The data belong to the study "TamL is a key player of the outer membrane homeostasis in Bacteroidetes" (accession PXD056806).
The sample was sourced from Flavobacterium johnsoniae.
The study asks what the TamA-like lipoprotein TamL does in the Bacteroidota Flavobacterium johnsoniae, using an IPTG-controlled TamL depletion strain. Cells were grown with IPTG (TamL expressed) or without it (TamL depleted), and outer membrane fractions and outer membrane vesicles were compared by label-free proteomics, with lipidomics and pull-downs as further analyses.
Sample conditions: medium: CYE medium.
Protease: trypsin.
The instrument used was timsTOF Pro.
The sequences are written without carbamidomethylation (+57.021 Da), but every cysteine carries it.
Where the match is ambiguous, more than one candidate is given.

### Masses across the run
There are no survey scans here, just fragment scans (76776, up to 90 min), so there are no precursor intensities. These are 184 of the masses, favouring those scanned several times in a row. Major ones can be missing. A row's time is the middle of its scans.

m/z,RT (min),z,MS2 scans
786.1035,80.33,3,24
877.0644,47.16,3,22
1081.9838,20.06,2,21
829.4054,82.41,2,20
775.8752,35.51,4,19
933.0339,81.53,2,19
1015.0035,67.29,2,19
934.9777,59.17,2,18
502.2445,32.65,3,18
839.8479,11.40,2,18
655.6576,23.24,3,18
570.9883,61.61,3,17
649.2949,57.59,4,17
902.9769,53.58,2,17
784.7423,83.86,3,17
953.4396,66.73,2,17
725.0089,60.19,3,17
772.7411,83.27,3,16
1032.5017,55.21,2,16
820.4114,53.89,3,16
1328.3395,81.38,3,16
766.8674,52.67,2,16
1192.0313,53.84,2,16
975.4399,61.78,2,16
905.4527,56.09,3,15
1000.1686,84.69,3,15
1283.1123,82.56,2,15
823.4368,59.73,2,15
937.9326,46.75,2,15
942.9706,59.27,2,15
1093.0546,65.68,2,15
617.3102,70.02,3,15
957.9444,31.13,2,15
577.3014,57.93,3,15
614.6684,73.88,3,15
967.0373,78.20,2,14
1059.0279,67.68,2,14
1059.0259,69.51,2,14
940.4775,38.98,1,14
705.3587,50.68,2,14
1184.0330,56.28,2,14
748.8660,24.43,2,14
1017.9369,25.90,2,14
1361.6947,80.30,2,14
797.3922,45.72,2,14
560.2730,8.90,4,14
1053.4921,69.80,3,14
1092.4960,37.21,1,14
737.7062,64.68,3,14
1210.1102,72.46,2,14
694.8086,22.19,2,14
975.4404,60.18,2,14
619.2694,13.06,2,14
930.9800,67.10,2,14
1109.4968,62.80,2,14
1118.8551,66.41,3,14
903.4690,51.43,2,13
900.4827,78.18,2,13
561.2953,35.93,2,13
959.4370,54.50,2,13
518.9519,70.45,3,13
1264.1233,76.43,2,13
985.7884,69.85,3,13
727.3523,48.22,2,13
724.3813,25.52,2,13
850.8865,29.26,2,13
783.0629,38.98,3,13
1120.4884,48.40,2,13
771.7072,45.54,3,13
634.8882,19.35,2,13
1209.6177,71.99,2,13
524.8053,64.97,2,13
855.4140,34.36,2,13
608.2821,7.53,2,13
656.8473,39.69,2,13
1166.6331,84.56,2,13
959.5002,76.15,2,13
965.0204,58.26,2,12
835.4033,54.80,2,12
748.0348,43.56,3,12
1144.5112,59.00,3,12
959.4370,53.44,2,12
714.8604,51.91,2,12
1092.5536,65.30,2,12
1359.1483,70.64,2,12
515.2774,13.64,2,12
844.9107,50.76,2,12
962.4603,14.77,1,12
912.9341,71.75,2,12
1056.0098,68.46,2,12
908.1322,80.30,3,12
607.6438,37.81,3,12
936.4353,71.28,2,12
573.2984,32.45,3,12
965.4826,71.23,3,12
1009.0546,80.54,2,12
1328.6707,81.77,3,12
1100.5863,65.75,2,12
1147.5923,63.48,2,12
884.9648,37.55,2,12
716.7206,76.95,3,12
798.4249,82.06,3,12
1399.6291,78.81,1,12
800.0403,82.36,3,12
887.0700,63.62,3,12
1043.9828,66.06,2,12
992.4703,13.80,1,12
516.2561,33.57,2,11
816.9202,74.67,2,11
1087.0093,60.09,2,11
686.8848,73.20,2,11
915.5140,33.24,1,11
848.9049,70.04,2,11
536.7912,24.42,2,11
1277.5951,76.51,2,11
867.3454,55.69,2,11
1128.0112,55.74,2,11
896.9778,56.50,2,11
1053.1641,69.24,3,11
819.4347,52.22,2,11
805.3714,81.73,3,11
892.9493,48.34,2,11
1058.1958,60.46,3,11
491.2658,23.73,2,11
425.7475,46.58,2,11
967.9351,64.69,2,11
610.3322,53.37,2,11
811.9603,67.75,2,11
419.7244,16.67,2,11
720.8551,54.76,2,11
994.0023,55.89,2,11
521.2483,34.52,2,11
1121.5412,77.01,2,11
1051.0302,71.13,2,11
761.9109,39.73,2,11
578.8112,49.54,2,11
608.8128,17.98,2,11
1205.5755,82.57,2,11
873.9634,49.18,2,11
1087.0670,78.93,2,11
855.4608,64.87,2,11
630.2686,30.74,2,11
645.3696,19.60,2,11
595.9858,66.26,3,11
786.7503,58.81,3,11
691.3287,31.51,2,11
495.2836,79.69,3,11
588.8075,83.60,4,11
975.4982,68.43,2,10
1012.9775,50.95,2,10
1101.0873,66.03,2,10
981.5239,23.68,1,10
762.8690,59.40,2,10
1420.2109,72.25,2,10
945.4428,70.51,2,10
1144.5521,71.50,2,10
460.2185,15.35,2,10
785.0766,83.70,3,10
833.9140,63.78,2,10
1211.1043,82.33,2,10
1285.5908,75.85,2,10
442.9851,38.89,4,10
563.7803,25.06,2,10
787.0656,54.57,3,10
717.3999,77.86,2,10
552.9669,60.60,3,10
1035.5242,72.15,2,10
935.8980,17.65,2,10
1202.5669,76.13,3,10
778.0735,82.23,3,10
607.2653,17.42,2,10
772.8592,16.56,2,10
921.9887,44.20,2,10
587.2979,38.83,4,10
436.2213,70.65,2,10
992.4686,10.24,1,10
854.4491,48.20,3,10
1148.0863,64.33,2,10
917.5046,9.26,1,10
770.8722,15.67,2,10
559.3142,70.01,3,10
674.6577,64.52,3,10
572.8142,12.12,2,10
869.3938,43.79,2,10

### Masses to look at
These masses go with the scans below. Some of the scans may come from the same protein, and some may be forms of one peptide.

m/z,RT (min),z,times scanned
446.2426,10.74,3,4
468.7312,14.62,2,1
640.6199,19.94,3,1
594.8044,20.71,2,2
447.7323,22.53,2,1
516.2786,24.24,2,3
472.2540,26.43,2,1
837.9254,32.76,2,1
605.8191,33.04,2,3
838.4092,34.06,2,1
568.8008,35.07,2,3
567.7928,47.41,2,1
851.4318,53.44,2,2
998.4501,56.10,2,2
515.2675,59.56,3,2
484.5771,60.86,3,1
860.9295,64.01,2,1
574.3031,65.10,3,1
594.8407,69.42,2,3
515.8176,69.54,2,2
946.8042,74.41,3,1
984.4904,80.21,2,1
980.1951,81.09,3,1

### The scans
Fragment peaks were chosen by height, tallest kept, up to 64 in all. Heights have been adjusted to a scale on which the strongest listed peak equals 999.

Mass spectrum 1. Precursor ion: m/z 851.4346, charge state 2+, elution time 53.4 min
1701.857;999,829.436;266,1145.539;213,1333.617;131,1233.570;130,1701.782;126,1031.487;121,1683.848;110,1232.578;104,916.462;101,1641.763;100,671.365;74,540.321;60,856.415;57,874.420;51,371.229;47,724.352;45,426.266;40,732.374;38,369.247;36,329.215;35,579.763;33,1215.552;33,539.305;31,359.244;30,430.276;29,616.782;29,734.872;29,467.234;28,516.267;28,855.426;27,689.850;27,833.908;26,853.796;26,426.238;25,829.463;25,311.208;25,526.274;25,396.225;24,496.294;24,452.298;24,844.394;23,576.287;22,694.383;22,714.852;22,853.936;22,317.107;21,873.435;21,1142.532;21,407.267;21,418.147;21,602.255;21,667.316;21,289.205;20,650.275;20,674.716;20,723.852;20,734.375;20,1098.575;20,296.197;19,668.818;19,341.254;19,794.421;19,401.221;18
Assignments:
* 359.244 = y3 +AIR
* 430.276 = y4 +A
* 732.374 = y7 +GMN
* 829.436 = y8 +P
* 916.462 = y9 +S
* 1031.487 = y10 +D
* 1145.539 = y12 +GG
* 1232.578 = y13 +S
* 616.782 = y13^2+
* 1333.617 = y14 +T
* 667.316 = y14^2+
* 723.852 = y15^2+ +L
* 369.247 = b4
* 671.365 = b8
* 873.435 = b10 +DS
* 1215.552 = y13-NH3
* 714.852 = y15-H2O^2+
* 855.426 = b10-H2O
* 341.254 = a4
* 1701.857 = precursor
* 317.107 = int(SGGD)
* 371.229 = int(GVLT)
Call: VGVLTSGGDSPGMNAAIR (almost certain, 99%)

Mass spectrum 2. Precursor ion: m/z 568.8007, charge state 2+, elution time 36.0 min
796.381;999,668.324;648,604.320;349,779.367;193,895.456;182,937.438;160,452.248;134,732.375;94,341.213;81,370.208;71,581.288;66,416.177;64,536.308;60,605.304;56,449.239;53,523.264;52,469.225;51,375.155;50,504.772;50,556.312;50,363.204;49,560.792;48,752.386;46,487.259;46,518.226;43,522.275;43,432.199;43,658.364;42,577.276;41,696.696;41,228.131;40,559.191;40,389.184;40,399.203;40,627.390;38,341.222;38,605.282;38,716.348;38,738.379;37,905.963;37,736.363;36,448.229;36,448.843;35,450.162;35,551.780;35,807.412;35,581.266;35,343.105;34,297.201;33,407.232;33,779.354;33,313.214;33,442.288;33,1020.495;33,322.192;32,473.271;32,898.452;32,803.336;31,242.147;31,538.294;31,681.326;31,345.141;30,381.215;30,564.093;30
Assignments:
* 381.215 = y3 +SFK
* 452.248 = y4 +A
* 581.288 = y5 +E
* 668.324 = y6 +S
* 796.381 = y7 +Q
* 895.456 = y8 +V
* 448.229 = y8^2+
* 504.772 = y9^2+ +L
* 242.147 = b3 +AGL
* 341.222 = b4 +V
* 556.312 = b6 +QS
* 363.204 = y3-H2O
* 779.354 = y7-NH3
* 538.294 = b6-H2O
* 738.379 = b8-H2O
* 345.141 = int(QSE)
* 416.177 = int(QSEA)
Call: AGLVQSEASFK (almost certain, 99%)

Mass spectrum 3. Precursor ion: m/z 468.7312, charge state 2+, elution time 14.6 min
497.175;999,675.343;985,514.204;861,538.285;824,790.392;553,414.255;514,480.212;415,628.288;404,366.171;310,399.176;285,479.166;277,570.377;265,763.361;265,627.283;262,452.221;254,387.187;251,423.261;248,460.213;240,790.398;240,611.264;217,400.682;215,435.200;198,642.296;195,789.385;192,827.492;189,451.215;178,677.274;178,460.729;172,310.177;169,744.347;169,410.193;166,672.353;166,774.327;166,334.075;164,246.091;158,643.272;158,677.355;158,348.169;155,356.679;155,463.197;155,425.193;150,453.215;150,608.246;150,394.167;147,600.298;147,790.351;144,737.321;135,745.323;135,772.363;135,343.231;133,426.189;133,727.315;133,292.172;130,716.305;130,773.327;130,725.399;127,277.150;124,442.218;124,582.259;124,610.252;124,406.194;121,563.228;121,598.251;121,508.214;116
Assignments:
* 310.177 = y2 +YK
* 423.261 = y3 +I
* 538.285 = y4 +D
* 675.343 = y5 +H
* 789.385 = y6 +N
* 399.176 = b3 +FNH
* 514.204 = b4 +D
* 627.283 = b5 +I
* 790.351 = b6 +Y
* 772.363 = y6-NH3
* 497.175 = b4-NH3
* 610.252 = b5-NH3
* 773.327 = b6-NH3
* 460.213 = precursor-NH3^2+
Call: FNHDIYK (almost certain, 99%)

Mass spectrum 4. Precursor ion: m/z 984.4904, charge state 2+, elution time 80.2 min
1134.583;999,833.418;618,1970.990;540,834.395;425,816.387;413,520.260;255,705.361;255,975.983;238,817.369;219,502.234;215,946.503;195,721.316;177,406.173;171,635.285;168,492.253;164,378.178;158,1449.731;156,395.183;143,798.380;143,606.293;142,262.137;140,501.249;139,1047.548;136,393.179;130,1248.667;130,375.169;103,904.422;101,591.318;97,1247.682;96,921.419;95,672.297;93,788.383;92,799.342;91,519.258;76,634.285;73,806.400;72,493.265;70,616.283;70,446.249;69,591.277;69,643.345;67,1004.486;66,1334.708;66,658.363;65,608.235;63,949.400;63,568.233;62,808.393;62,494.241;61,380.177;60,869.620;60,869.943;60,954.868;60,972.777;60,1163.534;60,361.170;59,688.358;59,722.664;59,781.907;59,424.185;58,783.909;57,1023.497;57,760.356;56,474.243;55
Assignments:
* 262.137 = y2 +DK
* 393.179 = y3 +M
* 492.253 = y4 +V
* 591.318 = y5 +V
* 705.361 = y6 +N
* 833.418 = y7 +Q
* 946.503 = y8 +I
* 1047.548 = y9 +T
* 1134.583 = y10 +S
* 1247.682 = y11 +I
* 1334.708 = y12 +S
* 1449.731 = y13 +D
* 781.907 = y14^2+ +L
* 406.173 = b4
* 519.258 = b5 +L
* 634.285 = b6 +D
* 721.316 = b7 +S
* 834.395 = b8 +I
* 921.419 = b9 +S
* 375.169 = y3-H2O
* 474.243 = y4-H2O
* 501.249 = b5-H2O
* 502.234 = b5-NH3
* 616.283 = b6-H2O
* 816.387 = b8-H2O
* 817.369 = b8-NH3
* 904.422 = b9-NH3
* 1004.486 = b10-H2O
* 378.178 = a4
* 606.293 = a6
* 806.400 = a8
* 975.983 = precursor-NH3^2+
Call: GSNFLDSISTIQNVVMDK (almost certain, 99%)

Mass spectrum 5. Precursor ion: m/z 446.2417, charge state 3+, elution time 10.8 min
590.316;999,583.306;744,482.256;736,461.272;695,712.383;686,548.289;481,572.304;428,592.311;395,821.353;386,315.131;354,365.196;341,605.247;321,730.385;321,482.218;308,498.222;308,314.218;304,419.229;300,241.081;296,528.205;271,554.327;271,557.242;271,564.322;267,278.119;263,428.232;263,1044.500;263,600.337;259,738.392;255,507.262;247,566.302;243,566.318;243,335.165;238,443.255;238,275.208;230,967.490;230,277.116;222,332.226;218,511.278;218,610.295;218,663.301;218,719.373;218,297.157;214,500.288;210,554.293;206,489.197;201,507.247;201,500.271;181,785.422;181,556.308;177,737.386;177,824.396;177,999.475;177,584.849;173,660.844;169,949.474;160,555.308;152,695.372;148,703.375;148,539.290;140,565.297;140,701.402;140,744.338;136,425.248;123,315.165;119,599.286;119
Assignments:
* 275.208 = y2 +KK
* 461.272 = y4 +EG
* 590.316 = y5 +E
* 737.386 = y6 +F
* 548.289 = y9^2+ +KET
* 600.337 = b5
* 314.218 = y3-H2O
* 572.304 = y5-H2O
* 719.373 = y6-H2O
* 583.306 = b5-NH3
* 730.385 = b6-NH3
* 1044.500 = b9-H2O
* 297.157 = int(EGK-H2O)
* 315.165 = int(EGK)
Call: QIKETFEEGKK (almost certain, 99%)

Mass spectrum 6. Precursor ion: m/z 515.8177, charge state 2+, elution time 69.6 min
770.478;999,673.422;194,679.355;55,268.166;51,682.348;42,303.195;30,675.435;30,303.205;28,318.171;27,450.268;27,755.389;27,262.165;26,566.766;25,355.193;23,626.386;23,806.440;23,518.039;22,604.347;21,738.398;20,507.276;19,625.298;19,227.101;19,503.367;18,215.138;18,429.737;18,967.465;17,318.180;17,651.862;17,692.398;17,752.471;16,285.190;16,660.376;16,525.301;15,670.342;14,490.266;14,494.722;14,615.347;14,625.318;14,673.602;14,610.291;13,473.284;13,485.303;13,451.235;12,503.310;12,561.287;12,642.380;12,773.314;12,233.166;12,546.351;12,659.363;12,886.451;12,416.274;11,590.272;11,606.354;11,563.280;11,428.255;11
Assignments:
* 303.205 = y3 +GVK
* 503.310 = y5 +SI
* 673.422 = y7 +GI
* 770.478 = y8 +P
* 615.347 = b6
* 285.190 = y3-H2O
* 485.303 = y5-H2O
* 752.471 = y8-H2O
* 233.166 = a2
* 268.166 = int(LPG)
* 525.301 = int(PGISIG)
Call: FLPGISIGVK (almost certain, 99%)

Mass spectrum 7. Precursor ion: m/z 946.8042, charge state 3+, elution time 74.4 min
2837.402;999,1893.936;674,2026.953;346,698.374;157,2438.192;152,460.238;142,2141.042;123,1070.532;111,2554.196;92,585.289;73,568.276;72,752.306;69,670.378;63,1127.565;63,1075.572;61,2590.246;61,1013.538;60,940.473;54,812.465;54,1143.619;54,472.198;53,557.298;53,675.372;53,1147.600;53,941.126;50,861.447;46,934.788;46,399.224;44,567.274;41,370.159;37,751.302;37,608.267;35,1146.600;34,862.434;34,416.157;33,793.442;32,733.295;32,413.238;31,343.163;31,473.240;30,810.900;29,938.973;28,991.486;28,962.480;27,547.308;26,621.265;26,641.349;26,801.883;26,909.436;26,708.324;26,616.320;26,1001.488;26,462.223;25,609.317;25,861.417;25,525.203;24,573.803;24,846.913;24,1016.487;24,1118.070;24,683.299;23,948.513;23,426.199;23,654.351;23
Assignments:
* 460.238 = y4
* 675.372 = y6 +SK
* 861.417 = y8 +GE
* 962.480 = y9 +T
* 1075.572 = y10 +L
* 1146.600 = y11 +A
* 573.803 = y11^2+
* 609.317 = y12^2+ +A
* 2026.953 = y20
* 1070.532 = y21^2+ +L
* 2554.196 = y25
* 399.224 = b4
* 585.289 = b6 +GE
* 698.374 = b7 +L
* 2590.246 = b26
* 1118.070 = y22-H2O^2+
* 567.274 = b6-H2O
* 793.442 = b8-H2O
* 670.378 = a7
* 940.473 = precursor-H2O^3+
* 2837.402 = precursor
* 343.163 = int(GLDG)
* 413.238 = int(GELL)
* 568.276 = b6-H2O M+1
* 1147.600 = y11 M+1
Call: LGLDGELLSDSASFNTAALTGESKPDTK as its M+1 isotope (more likely than not, 80%); LGLDGELLSDSASFN(deam)TAALTGESKPDTK (less likely, 5%)
The 1 Da shift has two readings: isotope or deamidation.

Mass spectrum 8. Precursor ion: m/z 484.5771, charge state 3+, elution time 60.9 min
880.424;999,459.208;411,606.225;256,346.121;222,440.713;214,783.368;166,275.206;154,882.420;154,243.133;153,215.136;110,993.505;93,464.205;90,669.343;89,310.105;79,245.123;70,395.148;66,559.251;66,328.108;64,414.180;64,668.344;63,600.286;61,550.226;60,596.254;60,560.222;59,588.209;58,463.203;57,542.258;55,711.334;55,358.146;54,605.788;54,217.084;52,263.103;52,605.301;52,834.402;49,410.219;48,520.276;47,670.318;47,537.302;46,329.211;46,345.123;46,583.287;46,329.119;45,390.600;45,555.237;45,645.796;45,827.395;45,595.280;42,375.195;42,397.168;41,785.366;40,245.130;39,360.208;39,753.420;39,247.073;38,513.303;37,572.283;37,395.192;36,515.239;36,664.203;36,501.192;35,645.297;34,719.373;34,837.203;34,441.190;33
Assignments:
* 275.206 = y2 +KK
* 537.302 = y4 +FD
* 668.344 = y5 +M
* 783.368 = y6 +D
* 880.424 = y7 +P
* 440.713 = y7^2+
* 993.505 = y8 +I
* 605.301 = y10^2+ +TD
* 243.133 = b2 +LE
* 459.208 = b4 +TD
* 572.283 = b5 +I
* 669.343 = b6 +P
* 520.276 = y4-NH3
* 215.136 = a2
* 247.073 = int(DM)
* 263.103 = int(FD)
* 346.121 = int(ETD)
* 606.225 = int(PDMFD)
Call: LETDIPDMFDKK (almost certain, 99%)

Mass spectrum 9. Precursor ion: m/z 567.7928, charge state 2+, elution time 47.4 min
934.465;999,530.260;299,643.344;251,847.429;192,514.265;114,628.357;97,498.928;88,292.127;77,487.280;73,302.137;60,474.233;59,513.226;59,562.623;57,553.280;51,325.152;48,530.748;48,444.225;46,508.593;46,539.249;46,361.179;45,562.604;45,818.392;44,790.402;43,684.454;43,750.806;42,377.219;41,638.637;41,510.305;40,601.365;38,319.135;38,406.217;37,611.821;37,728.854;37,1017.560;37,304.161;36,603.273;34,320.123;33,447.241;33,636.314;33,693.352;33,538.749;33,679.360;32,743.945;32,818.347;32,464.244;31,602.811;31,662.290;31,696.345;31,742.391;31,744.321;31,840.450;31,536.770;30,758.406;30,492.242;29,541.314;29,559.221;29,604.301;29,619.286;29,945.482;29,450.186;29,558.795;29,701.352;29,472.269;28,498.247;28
Assignments:
* 304.161 = y2 +ER
* 530.260 = y4 +PE
* 643.344 = y5 +L
* 790.402 = y6 +F
* 847.429 = y7 +G
* 934.465 = y8 +S
* 492.242 = b5
* 513.226 = y4-NH3
* 474.233 = b5-H2O
* 558.795 = precursor-H2O^2+
* 292.127 = int(SGF)
Call: TVSGFLPEER (almost certain, 99%)

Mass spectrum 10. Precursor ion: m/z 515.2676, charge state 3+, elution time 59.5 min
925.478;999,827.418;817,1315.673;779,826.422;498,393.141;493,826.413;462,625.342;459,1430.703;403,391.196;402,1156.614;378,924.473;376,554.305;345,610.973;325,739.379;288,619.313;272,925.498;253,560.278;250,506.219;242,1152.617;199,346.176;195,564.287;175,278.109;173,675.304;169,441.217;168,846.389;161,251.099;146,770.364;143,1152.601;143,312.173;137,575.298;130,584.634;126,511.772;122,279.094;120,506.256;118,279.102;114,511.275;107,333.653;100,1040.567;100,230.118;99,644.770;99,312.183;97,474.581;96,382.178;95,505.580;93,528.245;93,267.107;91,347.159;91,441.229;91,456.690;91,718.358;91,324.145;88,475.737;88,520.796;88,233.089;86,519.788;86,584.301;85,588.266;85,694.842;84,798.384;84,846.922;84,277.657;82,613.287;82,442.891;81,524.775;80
Assignments:
* 312.173 = y2 +HR
* 441.217 = y3 +E
* 554.305 = y4 +I
* 277.657 = y4^2+
* 625.342 = y5 +A
* 739.379 = y6 +N
* 826.413 = y7 +S
* 925.478 = y8 +V
* 519.788 = y9^2+ +L
* 1152.617 = y10 +N
* 1315.673 = y11 +Y
* 1430.703 = y12 +D
* 506.219 = b4
* 619.313 = b5 +L
* 511.275 = y9-NH3^2+
* 391.196 = int(YNL)
* 393.141 = int(DYN)
* 511.772 = y9-NH3^2+ M+1
Call: IDYNLVSNAIEHR (almost certain, 99%)

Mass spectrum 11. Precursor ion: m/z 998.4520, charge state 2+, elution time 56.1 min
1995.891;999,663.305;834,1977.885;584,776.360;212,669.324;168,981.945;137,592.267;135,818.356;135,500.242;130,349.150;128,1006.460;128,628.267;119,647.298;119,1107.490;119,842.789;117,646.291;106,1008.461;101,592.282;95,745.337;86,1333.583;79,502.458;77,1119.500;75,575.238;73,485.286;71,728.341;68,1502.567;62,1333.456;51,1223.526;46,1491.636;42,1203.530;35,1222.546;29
Assignments:
* 1119.500 = y10
* 1333.583 = y12 +VD
* 500.242 = b5
* 663.305 = b6 +Y
* 1107.490 = b10
* 745.337 = b7-NH3
* 1203.530 = b11-H2O
* 1995.891 = precursor
Call: AVNTNYVDETNPGDLMDK (highly likely, 90%)

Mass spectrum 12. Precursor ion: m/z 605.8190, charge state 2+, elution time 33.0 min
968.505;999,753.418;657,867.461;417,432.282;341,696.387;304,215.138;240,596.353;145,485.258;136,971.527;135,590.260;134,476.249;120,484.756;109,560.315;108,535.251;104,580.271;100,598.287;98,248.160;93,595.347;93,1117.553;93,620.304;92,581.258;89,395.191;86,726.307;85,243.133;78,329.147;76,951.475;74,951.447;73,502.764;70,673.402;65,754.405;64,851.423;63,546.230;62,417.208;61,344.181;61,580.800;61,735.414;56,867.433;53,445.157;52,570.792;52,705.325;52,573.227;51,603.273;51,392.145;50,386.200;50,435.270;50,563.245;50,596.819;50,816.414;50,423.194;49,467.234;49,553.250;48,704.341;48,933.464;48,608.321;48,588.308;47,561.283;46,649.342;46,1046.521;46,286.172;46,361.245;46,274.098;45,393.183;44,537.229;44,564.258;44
Assignments:
* 248.160 = y2 +TK
* 361.245 = y3 +L
* 432.282 = y4 +A
* 595.347 = y5 +Y
* 696.387 = y6 +T
* 753.418 = y7 +G
* 867.461 = y8 +N
* 968.505 = y9 +T
* 484.756 = y9^2+
* 243.133 = b2 +EI
* 344.181 = b3 +T
* 735.414 = y7-H2O
* 951.475 = y9-NH3
* 476.249 = y9-NH3^2+
* 598.287 = b6-H2O
* 1046.521 = b10-H2O
* 215.138 = a2
* 596.819 = precursor-H2O^2+
Call: EITNGTYALTK (almost certain, 99%)

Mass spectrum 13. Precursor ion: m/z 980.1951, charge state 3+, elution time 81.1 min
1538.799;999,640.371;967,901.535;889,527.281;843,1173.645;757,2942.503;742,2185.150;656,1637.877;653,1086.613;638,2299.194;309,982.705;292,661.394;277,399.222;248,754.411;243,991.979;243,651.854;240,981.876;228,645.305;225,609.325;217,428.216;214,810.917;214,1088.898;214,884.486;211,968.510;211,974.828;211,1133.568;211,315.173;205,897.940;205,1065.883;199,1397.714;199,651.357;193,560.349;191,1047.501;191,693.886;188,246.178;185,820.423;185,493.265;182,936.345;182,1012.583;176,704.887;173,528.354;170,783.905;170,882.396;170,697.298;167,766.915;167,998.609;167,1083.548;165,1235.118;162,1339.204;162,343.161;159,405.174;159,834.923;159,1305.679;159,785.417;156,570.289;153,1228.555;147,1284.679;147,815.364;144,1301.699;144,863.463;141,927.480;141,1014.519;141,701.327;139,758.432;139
Assignments: none made
Call: unidentified

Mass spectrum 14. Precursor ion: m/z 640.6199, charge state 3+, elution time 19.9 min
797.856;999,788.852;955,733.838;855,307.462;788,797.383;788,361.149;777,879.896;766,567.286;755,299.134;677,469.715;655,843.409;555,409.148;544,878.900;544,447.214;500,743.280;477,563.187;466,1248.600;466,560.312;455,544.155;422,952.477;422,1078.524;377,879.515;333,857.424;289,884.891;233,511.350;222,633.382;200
Assignments:
* 857.424 = y7
* 567.286 = y9^2+ +YI
* 1248.600 = y10 +D
* 878.900 = y14^2+
* 952.477 = y8-H2O
* 788.852 = y13-NH3^2+
* 743.280 = b12-H2O^2+
* 299.134 = a2
Call: YYESEDYISHTDNKR (highly likely, 90%)

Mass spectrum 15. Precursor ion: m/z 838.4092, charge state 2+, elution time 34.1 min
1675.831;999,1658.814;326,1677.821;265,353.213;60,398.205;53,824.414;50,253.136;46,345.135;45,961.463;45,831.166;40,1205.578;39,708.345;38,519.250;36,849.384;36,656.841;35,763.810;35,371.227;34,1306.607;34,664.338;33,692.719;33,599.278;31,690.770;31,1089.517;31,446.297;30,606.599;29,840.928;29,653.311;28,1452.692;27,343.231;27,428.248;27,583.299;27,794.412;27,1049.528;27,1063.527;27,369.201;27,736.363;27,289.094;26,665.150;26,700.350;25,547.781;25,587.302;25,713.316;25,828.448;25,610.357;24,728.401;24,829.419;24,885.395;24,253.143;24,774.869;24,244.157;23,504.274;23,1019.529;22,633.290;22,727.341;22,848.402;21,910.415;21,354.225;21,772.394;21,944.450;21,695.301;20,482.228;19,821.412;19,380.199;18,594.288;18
Assignments:
* 519.250 = y5
* 633.290 = y6 +N
* 848.402 = y8 +NT
* 961.463 = y9 +L
* 1089.517 = y10 +Q
* 653.311 = y12^2+ +TD
* 371.227 = b4
* 587.302 = b6 +TD
* 828.448 = b8 +QL
* 944.450 = y9-NH3
* 353.213 = b4-H2O
* 343.231 = a4
* 829.419 = precursor-H2O^2+
Call: AVTVTDQLNTNAN(deam)GTR (about even, 55%); anything else (about even, 45%)

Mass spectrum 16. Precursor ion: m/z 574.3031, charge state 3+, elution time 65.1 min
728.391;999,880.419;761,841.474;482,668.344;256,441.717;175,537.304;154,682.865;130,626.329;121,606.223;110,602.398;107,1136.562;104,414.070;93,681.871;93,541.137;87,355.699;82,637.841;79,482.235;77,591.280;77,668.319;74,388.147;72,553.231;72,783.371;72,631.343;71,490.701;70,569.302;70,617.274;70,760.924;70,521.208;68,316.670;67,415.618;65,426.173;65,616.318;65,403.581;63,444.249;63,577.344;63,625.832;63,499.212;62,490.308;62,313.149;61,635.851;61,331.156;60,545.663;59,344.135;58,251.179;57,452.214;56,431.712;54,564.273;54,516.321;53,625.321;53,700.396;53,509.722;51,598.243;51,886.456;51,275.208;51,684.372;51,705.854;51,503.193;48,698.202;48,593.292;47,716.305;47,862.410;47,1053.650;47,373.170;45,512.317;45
Compared with scan 8, the neutral mass is about 269.18 Da heavier. Shared peaks include scan 8's y2, y4, y5, y6 and y7. Moved by the same mass: scan 8's b2 to 512.317 (b4 here), b4 to 728.391 (b6 here), b5 to 841.474 (b7 here).
Assignments:
* 275.208 = y2 +KK
* 537.304 = y4 +FD
* 668.344 = y5 +M
* 783.371 = y6 +D
* 880.419 = y7 +P
* 512.317 = b4
* 728.391 = b6 +TD
* 841.474 = b7 +I
* 862.410 = y7-H2O
* 431.712 = y7-H2O^2+
* 355.699 = b6-H2O^2+
* 700.396 = a6
* 606.223 = int(PDMFD)
Call: IRLETDIPDMFDKK (almost certain, 99%)

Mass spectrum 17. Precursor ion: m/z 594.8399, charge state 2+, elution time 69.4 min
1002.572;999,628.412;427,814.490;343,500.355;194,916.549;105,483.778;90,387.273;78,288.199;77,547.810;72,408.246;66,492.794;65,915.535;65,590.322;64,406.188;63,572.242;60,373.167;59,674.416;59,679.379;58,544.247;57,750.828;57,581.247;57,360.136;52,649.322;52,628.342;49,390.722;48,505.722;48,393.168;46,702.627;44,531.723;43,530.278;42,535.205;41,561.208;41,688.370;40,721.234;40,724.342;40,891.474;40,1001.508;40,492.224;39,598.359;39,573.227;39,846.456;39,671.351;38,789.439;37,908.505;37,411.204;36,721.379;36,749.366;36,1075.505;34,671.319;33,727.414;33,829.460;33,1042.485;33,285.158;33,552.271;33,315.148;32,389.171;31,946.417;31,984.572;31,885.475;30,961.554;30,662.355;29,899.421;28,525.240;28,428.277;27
Assignments:
* 288.199 = y2 +LR
* 387.273 = y3 +V
* 500.355 = y4 +I
* 628.412 = y5 +Q
* 814.490 = y6 +W
* 915.535 = y7 +T
* 1002.572 = y8 +S
* 984.572 = y8-H2O
* 671.319 = b6-H2O
Call: SVSTWQIVLR (almost certain, 99%)

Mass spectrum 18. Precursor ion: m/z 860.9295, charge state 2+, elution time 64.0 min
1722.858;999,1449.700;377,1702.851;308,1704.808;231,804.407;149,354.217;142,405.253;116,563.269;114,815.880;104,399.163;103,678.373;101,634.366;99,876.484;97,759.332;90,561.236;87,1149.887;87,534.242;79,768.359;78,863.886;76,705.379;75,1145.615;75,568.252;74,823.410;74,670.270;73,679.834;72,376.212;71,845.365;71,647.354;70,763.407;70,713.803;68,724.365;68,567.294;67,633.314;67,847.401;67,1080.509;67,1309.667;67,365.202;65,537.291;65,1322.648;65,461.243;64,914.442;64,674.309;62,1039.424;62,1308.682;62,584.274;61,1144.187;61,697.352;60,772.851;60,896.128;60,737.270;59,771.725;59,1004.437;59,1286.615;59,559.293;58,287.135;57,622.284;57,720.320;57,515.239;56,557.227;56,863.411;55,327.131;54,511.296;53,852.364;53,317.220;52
Assignments:
* 317.220 = y3 +GLK
* 634.366 = y6 +VMS
* 763.407 = y7 +E
* 876.484 = y8 +I
* 1449.700 = y13
* 515.239 = b5
* 845.365 = b8 +DTN
* 537.291 = y10-H2O^2+
Call: TGIQDDTNIEVMSGLK (highly likely, 90%)

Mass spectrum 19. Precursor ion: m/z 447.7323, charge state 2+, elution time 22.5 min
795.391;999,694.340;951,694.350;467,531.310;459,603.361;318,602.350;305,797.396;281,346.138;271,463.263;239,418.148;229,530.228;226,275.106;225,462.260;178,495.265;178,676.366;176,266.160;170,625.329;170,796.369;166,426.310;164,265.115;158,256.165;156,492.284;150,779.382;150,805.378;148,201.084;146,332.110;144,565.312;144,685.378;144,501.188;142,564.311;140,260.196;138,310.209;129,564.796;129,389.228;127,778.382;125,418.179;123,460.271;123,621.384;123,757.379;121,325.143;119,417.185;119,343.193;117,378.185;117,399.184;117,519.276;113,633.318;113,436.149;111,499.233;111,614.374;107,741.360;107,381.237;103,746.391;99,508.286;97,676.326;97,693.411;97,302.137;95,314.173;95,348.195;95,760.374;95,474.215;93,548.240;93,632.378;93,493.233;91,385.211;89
Assignments:
* 260.196 = y2 +IK
* 462.260 = y4 +DS
* 694.340 = y6 +MT
* 795.391 = y7 +T
* 548.240 = b5
* 676.326 = y6-H2O
* 530.228 = b5-H2O
Call: VTMTDSIK (highly likely, 95%)

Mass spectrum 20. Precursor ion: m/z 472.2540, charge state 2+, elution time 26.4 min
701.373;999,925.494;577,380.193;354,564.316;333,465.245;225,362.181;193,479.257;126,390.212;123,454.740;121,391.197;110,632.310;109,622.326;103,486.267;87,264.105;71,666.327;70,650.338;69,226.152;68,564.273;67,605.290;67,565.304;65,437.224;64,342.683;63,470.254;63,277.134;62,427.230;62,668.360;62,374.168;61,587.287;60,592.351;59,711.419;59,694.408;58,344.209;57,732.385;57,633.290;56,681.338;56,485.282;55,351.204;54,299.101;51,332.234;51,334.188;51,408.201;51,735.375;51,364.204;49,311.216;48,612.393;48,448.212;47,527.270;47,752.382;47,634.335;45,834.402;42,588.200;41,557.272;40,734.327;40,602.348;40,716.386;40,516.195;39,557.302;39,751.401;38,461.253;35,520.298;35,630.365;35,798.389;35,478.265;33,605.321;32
Assignments:
* 465.245 = y4
* 564.316 = y5 +V
* 701.373 = y6 +H
* 380.193 = b3 +ELH
* 479.257 = b4 +V
* 390.212 = y3-H2O
* 391.197 = y3-NH3
* 448.212 = y4-NH3
* 342.683 = y6-NH3^2+
* 362.181 = b3-H2O
* 461.253 = b4-H2O
* 632.310 = b6-H2O
* 633.290 = b6-NH3
* 408.201 = int(HVGN)
Call: ELHVGNFK (almost certain, 99%)

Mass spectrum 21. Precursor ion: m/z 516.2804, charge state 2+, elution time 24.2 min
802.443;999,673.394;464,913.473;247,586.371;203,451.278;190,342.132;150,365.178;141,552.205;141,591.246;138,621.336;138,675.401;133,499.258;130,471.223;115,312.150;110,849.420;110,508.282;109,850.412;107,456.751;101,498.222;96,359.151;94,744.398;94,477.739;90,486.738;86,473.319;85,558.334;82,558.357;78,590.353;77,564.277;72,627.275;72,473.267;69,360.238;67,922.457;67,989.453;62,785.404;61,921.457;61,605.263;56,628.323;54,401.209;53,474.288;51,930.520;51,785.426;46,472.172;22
Assignments: none made
Call: no peptide assigned

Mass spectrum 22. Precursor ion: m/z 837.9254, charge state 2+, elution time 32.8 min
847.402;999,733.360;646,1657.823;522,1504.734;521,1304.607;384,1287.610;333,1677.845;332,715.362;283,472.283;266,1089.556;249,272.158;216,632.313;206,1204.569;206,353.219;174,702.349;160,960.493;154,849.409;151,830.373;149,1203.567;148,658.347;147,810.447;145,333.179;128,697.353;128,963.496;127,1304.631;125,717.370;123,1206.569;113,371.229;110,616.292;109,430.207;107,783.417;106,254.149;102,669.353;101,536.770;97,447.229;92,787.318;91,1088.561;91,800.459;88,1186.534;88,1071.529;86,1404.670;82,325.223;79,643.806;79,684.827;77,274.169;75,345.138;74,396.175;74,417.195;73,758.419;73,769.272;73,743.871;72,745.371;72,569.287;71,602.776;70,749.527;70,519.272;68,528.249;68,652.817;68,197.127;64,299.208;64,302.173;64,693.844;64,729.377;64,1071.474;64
Assignments:
* 447.229 = y4
* 632.313 = y6 +NA
* 733.360 = y7 +T
* 847.402 = y8 +N
* 960.493 = y9 +L
* 1088.561 = y10 +Q
* 1203.567 = y11 +D
* 1304.607 = y12 +T
* 652.817 = y12^2+
* 702.349 = y13^2+ +V
* 1504.734 = y14 +T
* 272.158 = b3 +AVT
* 371.229 = b4 +V
* 472.283 = b5 +T
* 715.362 = b7 +DQ
* 430.207 = y4-NH3
* 830.373 = y8-NH3
* 1071.529 = y10-NH3
* 1186.534 = y11-NH3
* 1287.610 = y12-NH3
* 643.806 = y12-H2O^2+
* 693.844 = y13-NH3^2+
* 743.871 = y14-H2O^2+
* 254.149 = b3-H2O
* 353.219 = b4-H2O
* 569.287 = b6-H2O
* 697.353 = b7-H2O
* 810.447 = b8-H2O
* 302.173 = int(TVT)
* 417.195 = int(TVTD)
* 1204.569 = y11 M+1
Call: AVTVTDQLNTNANGTR (almost certain, 99%)

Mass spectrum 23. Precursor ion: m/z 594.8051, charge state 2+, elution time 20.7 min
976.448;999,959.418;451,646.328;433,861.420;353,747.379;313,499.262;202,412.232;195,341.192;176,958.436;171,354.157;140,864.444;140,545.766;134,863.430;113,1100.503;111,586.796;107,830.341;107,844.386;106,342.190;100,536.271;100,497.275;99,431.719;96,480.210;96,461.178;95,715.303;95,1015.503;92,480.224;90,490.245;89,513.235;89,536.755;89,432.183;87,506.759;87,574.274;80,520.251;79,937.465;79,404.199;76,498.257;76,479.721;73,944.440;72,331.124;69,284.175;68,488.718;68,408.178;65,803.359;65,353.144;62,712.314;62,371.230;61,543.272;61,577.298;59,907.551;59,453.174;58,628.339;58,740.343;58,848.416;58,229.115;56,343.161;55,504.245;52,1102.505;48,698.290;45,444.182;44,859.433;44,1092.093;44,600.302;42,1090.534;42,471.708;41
Assignments:
* 284.175 = y2 +HK
* 341.192 = y3 +G
* 412.232 = y4 +A
* 499.262 = y5 +S
* 646.328 = y6 +F
* 747.379 = y7 +T
* 861.420 = y8 +N
* 976.448 = y9 +D
* 543.272 = b5
* 848.416 = b8 +FSA
* 844.386 = y8-NH3
* 958.436 = y9-H2O
* 959.418 = y9-NH3
* 479.721 = y9-H2O^2+
* 480.210 = y9-NH3^2+
* 536.755 = y10-NH3^2+
* 513.235 = b10-NH3^2+
* 331.124 = int(DNT)
* 343.161 = int(LDN)
Call: VLDNTFSAGHK (almost certain, 99%)

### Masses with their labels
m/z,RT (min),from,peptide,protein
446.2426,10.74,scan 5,QIKETFEEGKK,lysS
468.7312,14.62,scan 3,FNHDIYK,efp
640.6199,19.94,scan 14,YYESEDYISHTDNKR,Methyltransferase domain-containing protein (A0A1M5RKL3)
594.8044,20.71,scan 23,VLDNTFSAGHK,efp
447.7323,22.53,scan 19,VTMTDSIK,lysS
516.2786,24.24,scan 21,unassigned,-
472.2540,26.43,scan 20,ELHVGNFK,P-type Zn(2+) transporter (A5FEL0)
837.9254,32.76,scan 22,AVTVTDQLNTNANGTR,PKD domain-containing protein (A5FKG3)
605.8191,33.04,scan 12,EITNGTYALTK,Lipocalin-like domain-containing protein (A0A1M5SW54)
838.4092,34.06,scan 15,AVTVTDQLNTNAN(deam)GTR (uncertain),"PKD domain-containing protein (A5FKG3), if the peptide is right"
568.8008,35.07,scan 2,AGLVQSEASFK,HlyD family secretion protein (A0A1M6RF54)
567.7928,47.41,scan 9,TVSGFLPEER,Exodeoxyribonuclease III Xth (A5FLQ0)
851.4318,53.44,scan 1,VGVLTSGGDSPGMNAAIR,pfkA
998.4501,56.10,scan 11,AVNTNYVDETNPGDLMDK,Carboxyl-terminal processing peptidase-3 (A5FLB4)
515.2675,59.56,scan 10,IDYNLVSNAIEHR,Exodeoxyribonuclease III Xth (A5FLQ0)
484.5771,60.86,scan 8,LETDIPDMFDKK,PKD domain-containing protein (A5FKG3)
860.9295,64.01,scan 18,TGIQDDTNIEVMSGLK,HlyD family secretion protein (A0A1M6RF54)
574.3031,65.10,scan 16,IRLETDIPDMFDKK,PKD domain-containing protein (A5FKG3)
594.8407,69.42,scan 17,SVSTWQIVLR,"Transporter, CPA2 family (A0A1M6WLL9)"
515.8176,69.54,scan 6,FLPGISIGVK,PKD domain-containing protein (A5FKG3)
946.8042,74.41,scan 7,LGLDGELLSDSASFNTAALTGESKPDTK as its M+1 isotope (uncertain),P-type Zn(2+) transporter (A5FEL0)
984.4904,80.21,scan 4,GSNFLDSISTIQNVVMDK,P-type Zn(2+) transporter (A5FEL0)
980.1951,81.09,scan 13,unassigned,-

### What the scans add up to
- Scans 2 and 18: 2 peptides of HlyD family secretion protein (SAMN05444388_101241, A0A1M6RF54). These scans cover residues 115-125 and 381-396 of its 429 residues.
- Scans 3 and 23: 2 peptides of Elongation factor P (efp, A5FFT9). These scans cover residues 15-21 and 49-59 of its 188 residues.
- Scans 4, 7 and 20: 3 peptides of P-type Zn(2+) transporter (Fjoh_3344, A5FEL0). These scans cover residues 197-224, 349-366 and 442-449 of its 663 residues.
- Scans 5 and 19: 2 peptides of Lysine--tRNA ligase (lysS, A0A1M6S5N8). These scans cover residues 38-48 and 321-328 of its 567 residues.
- Scans 6, 8, 16 and 22: 4 peptides of PKD domain-containing protein (Fjoh_1272, A5FKG3). These scans cover residues 347-360, 459-468 and 513-528 of its 650 residues. Scan 15 may belong here too.
- Scans 9 and 10: 2 peptides of Exodeoxyribonuclease III Xth (Fjoh_0832, A5FLQ0). These scans cover residues 166-175 and 218-230 of its 253 residues.